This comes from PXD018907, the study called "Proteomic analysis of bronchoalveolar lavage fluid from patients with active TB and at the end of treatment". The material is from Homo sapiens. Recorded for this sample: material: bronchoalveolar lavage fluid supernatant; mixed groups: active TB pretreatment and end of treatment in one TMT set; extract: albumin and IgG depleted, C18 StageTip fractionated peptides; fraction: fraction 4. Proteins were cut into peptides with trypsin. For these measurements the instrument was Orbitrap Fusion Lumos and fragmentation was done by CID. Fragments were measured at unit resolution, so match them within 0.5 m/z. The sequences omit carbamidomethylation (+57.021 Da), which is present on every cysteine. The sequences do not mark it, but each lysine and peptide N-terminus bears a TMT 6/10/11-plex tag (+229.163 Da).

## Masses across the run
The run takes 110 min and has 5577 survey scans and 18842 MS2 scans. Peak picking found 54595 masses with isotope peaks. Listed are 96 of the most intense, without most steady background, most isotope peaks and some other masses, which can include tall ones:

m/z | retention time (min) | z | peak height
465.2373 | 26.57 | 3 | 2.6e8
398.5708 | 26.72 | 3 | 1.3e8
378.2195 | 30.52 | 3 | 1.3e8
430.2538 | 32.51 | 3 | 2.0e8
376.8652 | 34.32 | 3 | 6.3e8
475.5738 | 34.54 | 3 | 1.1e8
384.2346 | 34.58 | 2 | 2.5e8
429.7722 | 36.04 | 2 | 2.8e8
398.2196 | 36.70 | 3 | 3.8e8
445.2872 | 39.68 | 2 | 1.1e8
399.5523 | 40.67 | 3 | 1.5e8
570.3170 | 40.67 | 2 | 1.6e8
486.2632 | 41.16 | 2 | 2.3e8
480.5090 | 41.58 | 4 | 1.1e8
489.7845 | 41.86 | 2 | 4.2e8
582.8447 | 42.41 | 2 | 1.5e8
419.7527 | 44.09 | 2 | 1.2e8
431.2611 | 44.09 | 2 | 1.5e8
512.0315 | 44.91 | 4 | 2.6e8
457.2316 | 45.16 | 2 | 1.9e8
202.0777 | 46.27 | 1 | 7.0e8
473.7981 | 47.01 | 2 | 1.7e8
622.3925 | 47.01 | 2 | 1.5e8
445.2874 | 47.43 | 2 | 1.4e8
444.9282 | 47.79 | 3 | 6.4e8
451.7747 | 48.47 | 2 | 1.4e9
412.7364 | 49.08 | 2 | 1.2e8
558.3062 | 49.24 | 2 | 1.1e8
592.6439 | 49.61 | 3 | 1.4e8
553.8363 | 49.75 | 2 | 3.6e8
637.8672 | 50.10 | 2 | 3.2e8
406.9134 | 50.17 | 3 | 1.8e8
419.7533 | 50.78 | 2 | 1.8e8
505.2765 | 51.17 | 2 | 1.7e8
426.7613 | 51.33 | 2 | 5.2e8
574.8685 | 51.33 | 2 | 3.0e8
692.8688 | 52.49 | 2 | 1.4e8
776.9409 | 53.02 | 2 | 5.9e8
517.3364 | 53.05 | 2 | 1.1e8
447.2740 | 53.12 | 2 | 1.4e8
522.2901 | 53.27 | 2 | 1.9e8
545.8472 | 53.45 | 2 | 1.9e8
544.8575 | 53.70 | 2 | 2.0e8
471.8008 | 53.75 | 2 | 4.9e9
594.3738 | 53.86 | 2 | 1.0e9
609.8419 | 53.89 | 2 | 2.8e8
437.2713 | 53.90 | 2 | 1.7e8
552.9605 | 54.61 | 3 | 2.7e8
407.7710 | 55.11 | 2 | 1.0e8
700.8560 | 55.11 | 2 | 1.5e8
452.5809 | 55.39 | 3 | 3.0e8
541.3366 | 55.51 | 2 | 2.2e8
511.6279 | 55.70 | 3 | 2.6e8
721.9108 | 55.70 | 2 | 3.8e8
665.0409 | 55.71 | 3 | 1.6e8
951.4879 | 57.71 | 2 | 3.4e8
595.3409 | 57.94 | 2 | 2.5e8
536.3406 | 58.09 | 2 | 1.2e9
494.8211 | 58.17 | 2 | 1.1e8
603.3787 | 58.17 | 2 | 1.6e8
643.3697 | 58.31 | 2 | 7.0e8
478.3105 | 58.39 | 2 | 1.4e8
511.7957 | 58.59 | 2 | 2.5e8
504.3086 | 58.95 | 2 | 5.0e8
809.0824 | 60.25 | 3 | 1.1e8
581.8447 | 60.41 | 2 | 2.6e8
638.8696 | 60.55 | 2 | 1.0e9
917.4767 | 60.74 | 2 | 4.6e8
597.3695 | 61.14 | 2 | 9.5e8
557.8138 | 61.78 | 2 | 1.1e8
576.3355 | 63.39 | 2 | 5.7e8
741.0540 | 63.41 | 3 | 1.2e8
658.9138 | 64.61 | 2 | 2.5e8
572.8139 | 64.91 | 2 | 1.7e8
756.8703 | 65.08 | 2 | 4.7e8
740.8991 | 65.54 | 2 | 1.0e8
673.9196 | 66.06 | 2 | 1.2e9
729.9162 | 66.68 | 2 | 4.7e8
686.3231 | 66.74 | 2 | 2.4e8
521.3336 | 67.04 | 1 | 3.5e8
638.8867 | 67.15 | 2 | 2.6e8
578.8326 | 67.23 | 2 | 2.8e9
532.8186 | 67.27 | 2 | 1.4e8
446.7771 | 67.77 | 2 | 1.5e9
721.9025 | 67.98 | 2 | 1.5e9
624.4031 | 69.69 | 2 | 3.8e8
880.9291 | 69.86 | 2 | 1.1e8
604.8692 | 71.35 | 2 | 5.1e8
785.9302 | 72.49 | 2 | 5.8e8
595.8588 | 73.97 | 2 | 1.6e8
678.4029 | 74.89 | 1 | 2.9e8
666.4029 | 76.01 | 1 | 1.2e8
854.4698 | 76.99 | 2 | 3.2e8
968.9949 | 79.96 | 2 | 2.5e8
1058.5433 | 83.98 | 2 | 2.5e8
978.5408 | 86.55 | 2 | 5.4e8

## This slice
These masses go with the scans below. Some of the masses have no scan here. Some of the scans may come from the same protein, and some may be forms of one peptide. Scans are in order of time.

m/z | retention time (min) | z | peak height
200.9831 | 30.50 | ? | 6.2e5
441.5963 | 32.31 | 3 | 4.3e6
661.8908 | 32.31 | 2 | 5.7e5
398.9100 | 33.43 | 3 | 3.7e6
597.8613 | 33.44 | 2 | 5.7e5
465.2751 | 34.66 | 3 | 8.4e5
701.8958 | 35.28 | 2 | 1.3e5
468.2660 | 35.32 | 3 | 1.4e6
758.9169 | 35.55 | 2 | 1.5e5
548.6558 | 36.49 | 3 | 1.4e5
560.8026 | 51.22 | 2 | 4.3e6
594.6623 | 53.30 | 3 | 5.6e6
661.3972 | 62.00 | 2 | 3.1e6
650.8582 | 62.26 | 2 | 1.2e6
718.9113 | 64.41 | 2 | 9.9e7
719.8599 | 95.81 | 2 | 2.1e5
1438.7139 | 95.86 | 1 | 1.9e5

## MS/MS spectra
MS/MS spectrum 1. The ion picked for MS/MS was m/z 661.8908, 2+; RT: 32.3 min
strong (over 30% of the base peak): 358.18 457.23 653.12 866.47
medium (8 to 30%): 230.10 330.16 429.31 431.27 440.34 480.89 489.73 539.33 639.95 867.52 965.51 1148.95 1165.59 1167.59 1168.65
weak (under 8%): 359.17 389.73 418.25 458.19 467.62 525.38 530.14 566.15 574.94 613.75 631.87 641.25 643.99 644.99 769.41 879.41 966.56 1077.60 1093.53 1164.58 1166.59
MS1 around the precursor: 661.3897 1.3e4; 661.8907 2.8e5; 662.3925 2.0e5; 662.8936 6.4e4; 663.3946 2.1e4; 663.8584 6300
Suggested sequence: QVPSHTVVAR - 99%
Protein: Serotransferrin (TF, P02787)
Ions assigned: 866.47 = y8; 358.18 = b1; 457.23 = b2; 653.12 = precursor-H2O++; 965.51 = y9; 867.52 = y8 isotope; 431.27 = b6-H2O++; 440.34 = b6++ or b2-NH3; 539.33 = b8++; 480.89 = b7-H2O++; 429.31 = a2; 330.16 = a1; 489.73 = b7++; 966.56 = y9 isotope; 574.94 = b9++; 1077.60 = b8; 359.17 = b1 isotope; 641.25 = b4; 458.19 = b2 isotope; 879.41 = b6; 389.73 = b5++; 769.41 = y7

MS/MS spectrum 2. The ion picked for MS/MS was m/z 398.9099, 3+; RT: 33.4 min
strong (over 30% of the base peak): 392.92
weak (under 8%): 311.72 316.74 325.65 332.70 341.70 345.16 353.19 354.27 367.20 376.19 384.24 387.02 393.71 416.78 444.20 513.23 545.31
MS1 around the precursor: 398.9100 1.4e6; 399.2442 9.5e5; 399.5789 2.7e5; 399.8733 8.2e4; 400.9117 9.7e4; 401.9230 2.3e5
Suggested sequence: VPSHTVVAR - 98%
Protein: Serotransferrin (TF, P02787)
Ions assigned: 392.92 = precursor-H2O+++; 545.31 = y5; 325.65 = b4++; 444.20 = y4; 513.23 = b3; 345.16 = y3

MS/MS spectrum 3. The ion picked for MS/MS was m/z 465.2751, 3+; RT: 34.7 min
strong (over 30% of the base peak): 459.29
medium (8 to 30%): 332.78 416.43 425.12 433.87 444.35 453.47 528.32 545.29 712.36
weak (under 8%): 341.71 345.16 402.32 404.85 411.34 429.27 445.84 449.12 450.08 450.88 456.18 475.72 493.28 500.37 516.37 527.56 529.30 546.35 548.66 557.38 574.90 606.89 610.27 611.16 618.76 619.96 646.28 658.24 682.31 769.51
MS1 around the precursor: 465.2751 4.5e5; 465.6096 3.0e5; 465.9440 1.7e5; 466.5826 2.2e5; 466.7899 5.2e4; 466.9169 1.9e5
Relative to scan 1, the neutral mass is about 71.04 Da heavier. Shifted by that mass, divided by the ion's charge: scan 1's b1 to 429.27 (b2 here), b2 to 528.32 (b3 here), b4 to 712.36 (b5 here), b8++ to 574.90 (b9++ here).
Suggested sequence: AQVPSHTVVAR - 99%
Protein: Serotransferrin (TF, P02787)
Ions assigned: 459.29 = precursor-H2O+++; 545.29 = y5; 528.32 = b3; 444.35 = y4; 433.87 = y8++; 712.36 = b5; 416.43 = b6-H2O++; 332.78 = y6-H2O++; 341.71 = y6++; 429.27 = b2; 475.72 = b7++; 682.31 = y6; 546.35 = y5 isotope; 574.90 = b9++; 529.30 = b3 isotope; 345.16 = y3; 500.37 = a3

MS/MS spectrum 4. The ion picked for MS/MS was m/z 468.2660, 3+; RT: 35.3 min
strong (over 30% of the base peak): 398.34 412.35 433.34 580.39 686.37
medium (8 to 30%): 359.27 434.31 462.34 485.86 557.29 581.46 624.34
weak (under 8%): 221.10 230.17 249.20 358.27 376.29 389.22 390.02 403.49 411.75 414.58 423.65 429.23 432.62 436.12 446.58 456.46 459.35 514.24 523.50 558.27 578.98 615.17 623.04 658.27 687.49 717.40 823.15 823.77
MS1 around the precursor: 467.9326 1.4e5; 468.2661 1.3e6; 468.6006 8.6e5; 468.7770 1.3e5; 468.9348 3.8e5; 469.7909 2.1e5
Suggested sequence: QAQEHFGK - 99%
Protein: Serotransferrin (TF, P02787)
Ions assigned: 412.35 = b5++; 580.39 = y3; 433.34 = y2; 686.37 = b4; 359.27 = y4++ or y1-NH3; 485.86 = b6++; 462.34 = precursor-H2O+++; 557.29 = b3; 581.46 = y3 isotope; 434.31 = y2 isotope; 687.49 = b4 isotope; 376.29 = y1; 429.23 = b2; 523.50 = y7++; 423.65 = y5++; 717.40 = y4; 558.27 = b3 isotope

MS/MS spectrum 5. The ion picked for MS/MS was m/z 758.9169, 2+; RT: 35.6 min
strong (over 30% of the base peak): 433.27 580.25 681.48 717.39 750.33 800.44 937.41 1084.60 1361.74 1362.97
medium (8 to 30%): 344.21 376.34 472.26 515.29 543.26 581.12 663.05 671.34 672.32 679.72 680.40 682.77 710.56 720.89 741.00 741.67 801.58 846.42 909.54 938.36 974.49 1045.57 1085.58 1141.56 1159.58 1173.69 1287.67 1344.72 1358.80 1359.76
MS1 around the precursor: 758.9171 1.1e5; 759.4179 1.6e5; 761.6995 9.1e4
Relative to scan 4, this peptide measures about 114.04 Da heavier. Recurring here: scan 4's y1, y2, y3 and y4. Shifted by that mass: that scan's b2 to 543.26 (b3 here), b3 to 671.34 (b4 here), b4 to 800.44 (b5 here).
Suggested sequence: NQAQEHFGK - 99%
Protein: Serotransferrin (TF, P02787)
Ions assigned: 750.33 = precursor-H2O++; 717.39 = y4; 800.44 = b5; 580.25 = y3; 433.27 = y2; 937.41 = b6; 1084.60 = b7; 671.34 = b4; 1045.57 = y7; 846.42 = y5; 472.26 = b2; 543.26 = b3; 376.34 = y1; 1141.56 = b8; 938.36 = b6 isotope; 581.12 = y3 isotope; 974.49 = y6; 1173.69 = y8; 672.32 = b4 isotope; 344.21 = b1; 1085.58 = b7 isotope; 801.58 = b5 isotope; 515.29 = a3

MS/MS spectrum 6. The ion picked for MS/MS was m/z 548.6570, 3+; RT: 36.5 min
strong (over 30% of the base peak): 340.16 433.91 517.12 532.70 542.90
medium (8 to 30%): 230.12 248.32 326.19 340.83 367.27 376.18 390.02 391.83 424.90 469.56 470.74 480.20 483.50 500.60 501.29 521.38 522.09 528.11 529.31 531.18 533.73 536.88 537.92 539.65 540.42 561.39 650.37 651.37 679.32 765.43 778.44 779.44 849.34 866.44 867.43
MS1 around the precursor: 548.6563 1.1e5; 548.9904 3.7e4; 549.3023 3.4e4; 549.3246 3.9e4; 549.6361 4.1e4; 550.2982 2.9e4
Suggested sequence: HLAQVPSHTVVAR - 45%
Protein: Serotransferrin (TF, P02787), if the peptide is right
Ions assigned: 433.91 = y8++; 340.16 = b4++; 542.90 = precursor-H2O+++; 866.44 = y8; 778.44 = b5; 390.02 = b5++; 650.37 = b10++; 679.32 = b4; 779.44 = b5 isotope; 480.20 = b2; 367.27 = b1; 483.50 = y9++

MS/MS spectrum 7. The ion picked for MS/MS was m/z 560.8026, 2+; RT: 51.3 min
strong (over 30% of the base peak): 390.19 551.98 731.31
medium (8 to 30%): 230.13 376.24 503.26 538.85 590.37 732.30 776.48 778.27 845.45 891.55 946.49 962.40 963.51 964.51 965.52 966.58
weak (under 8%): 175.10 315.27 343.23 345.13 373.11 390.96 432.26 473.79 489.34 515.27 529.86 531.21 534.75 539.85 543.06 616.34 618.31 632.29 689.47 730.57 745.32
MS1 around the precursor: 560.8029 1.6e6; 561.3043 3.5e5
Suggested sequence: LCLDNTR - 99%
Protein: Serotransferrin (TF, P02787)
Ions assigned: 731.31 = b4; 390.19 = y3; 551.98 = precursor-H2O++; 778.27 = y6; 845.45 = b5; 503.26 = b2; 946.49 = b6; 732.30 = b4 isotope; 343.23 = b1; 616.34 = b3; 373.11 = y3-NH3; 315.27 = a1; 175.10 = y1; 618.31 = y5

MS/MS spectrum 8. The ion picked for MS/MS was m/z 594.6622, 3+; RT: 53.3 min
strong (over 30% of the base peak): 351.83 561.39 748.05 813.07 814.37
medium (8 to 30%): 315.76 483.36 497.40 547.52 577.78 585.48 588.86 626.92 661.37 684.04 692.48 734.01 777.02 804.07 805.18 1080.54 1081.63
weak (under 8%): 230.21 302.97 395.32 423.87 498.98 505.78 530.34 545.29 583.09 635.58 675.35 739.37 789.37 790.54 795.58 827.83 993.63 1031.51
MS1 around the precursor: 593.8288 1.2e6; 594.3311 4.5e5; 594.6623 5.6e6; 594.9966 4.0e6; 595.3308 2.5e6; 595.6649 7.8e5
Suggested sequence: KDSGFQMNQLR - 99%
Protein: Serotransferrin (TF, P02787)
Ions assigned: 351.83 = b2++; 748.05 = b9++; 561.39 = b6++; 684.04 = b8++; 1080.54 = y9; 626.92 = b7++; 497.40 = y8++ or b5++; 588.86 = precursor-H2O+++; 661.37 = y5; 1081.63 = y9 isotope; 423.87 = b4++; 530.34 = y4; 795.58 = b10-H2O++

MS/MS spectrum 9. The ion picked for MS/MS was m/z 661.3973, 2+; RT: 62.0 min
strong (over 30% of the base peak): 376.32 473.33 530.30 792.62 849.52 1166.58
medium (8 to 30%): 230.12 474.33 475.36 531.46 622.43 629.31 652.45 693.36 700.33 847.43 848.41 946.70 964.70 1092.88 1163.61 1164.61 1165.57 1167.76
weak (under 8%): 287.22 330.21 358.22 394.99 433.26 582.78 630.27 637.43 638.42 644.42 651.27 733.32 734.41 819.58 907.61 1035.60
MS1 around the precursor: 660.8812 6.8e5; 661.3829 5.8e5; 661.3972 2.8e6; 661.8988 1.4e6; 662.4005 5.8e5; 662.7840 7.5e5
Suggested sequence: GAGDVAFVK - 99%
Protein: Serotransferrin (TF, P02787) (or a close relative)
Ions assigned: 530.30 = b4; 792.62 = y5; 376.32 = y1; 946.70 = b8 or y7-H2O; 652.45 = precursor-H2O++; 693.36 = y4; 622.43 = y3; 847.43 = b7; 700.33 = b6; 964.70 = y7; 629.31 = b5; 475.36 = y2; 531.46 = b4 isotope; 358.22 = b2; 330.21 = a2; 287.22 = b1; 630.27 = b5 isotope; 1035.60 = y8; 907.61 = y6

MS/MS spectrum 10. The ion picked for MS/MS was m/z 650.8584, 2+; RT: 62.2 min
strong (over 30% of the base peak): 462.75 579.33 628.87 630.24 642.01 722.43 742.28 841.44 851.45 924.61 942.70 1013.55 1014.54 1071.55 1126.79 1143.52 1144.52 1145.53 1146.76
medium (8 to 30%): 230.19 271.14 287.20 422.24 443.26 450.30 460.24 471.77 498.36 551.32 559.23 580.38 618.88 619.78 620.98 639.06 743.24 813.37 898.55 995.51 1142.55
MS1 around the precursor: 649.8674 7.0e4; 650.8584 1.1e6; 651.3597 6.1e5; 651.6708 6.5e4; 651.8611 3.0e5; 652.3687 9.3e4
Suggested sequence: GYEYVTAIR - 99%
Protein: Serotransferrin (TF, P02787)
Ions assigned: 642.01 = precursor-H2O++; 1013.55 = b7; 579.33 = b3; 722.43 = y6; 742.28 = b4; 841.44 = b5; 1014.54 = y8; 851.45 = y7; 995.51 = b7-H2O; 450.30 = b2; 551.32 = a3; 422.24 = a2; 460.24 = y4; 743.24 = b4 isotope; 287.20 = b1; 580.38 = b3 isotope; 443.26 = y4-NH3; 271.14 = y2-NH3 or y5-H2O++; 559.23 = y5

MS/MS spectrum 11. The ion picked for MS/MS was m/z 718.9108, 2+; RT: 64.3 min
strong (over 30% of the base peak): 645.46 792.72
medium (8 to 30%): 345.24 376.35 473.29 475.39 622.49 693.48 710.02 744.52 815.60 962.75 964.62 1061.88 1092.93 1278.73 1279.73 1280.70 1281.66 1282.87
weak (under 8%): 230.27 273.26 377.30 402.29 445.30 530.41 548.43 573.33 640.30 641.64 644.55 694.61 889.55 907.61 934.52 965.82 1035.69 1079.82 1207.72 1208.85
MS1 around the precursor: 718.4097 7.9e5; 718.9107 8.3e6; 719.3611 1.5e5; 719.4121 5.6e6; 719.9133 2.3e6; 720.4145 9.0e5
Against scan 9, the neutral mass is about 115.03 Da heavier. Recurring here: that scan's y1, y2, y3, y4, y5, y6, y7 and y8. Shifted by that mass: scan 9's b1 to 402.29 (b2 here), b2 to 473.29 (b3 here), b4 to 645.46 (b5 here), b5 to 744.52 (b6 here), b6 to 815.60 (b7 here).
Suggested sequence: DGAGDVAFVK - 99%
Protein: Serotransferrin (TF, P02787)
Ions assigned: 645.46 = b5; 792.72 = y5; 376.35 = y1; 693.48 = y4; 962.75 = b8; 1092.93 = y9; 815.60 = b7; 1061.88 = b9; 622.49 = y3; 475.39 = y2; 744.52 = b6; 345.24 = b1; 964.62 = y7; 710.02 = precursor-H2O++; 473.29 = b3; 402.29 = b2; 445.30 = a3; 530.41 = b4; 907.61 = y6; 1035.69 = y8; 934.52 = a8; 694.61 = y4 isotope; 377.30 = y1 isotope; 889.55 = y6-H2O

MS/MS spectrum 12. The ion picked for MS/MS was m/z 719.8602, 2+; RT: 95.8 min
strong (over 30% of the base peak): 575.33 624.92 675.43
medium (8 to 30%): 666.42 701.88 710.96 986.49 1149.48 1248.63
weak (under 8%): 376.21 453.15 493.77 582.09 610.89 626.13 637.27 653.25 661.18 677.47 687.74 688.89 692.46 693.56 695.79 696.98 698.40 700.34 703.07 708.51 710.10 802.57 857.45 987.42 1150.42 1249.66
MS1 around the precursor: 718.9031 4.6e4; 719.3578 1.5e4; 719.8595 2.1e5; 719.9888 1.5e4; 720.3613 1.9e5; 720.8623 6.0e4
Suggested sequence: MYLGYEYVTA - 90%
Protein: Serotransferrin (TF, P02787)
Ions assigned: 1248.63 = b8; 710.96 = precursor-H2O++; 986.49 = b6; 1149.48 = b7; 666.42 = a4; 1249.66 = b8 isotope; 1150.42 = b7 isotope; 857.45 = b5; 987.42 = b6 isotope

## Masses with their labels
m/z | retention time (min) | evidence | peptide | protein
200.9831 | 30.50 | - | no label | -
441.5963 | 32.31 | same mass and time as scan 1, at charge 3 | QVPSHTVVAR | TF
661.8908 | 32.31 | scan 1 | QVPSHTVVAR | TF
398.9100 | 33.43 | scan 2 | VPSHTVVAR | TF
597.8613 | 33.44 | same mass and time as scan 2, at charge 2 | VPSHTVVAR | TF
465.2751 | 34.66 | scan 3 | AQVPSHTVVAR | TF
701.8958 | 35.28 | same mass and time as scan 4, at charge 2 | QAQEHFGK | TF
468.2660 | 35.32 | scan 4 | QAQEHFGK | TF
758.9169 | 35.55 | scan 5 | NQAQEHFGK | TF
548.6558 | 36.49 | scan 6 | HLAQVPSHTVVAR (only a guess) | TF, if the peptide is right
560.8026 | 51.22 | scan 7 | LCLDNTR | TF
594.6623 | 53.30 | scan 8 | KDSGFQMNQLR | TF
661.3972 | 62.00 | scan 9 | GAGDVAFVK | TF (or a close relative)
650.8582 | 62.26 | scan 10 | GYEYVTAIR | TF
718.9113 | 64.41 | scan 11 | DGAGDVAFVK | TF
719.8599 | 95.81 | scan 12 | MYLGYEYVTA | TF
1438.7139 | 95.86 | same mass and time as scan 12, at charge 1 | MYLGYEYVTA | TF

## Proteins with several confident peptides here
- Scans 1, 2, 3, 4, 5, 7, 8, 9, 10, 11 and 12: 11 peptides of Serotransferrin (TF, P02787). These scans cover residues 122-132, 216-225, 245-251, 263-273, 287-295 and 332-343 of its 698 residues. 1 of the peptides could also come from a close relative. Scan 6 may belong here too.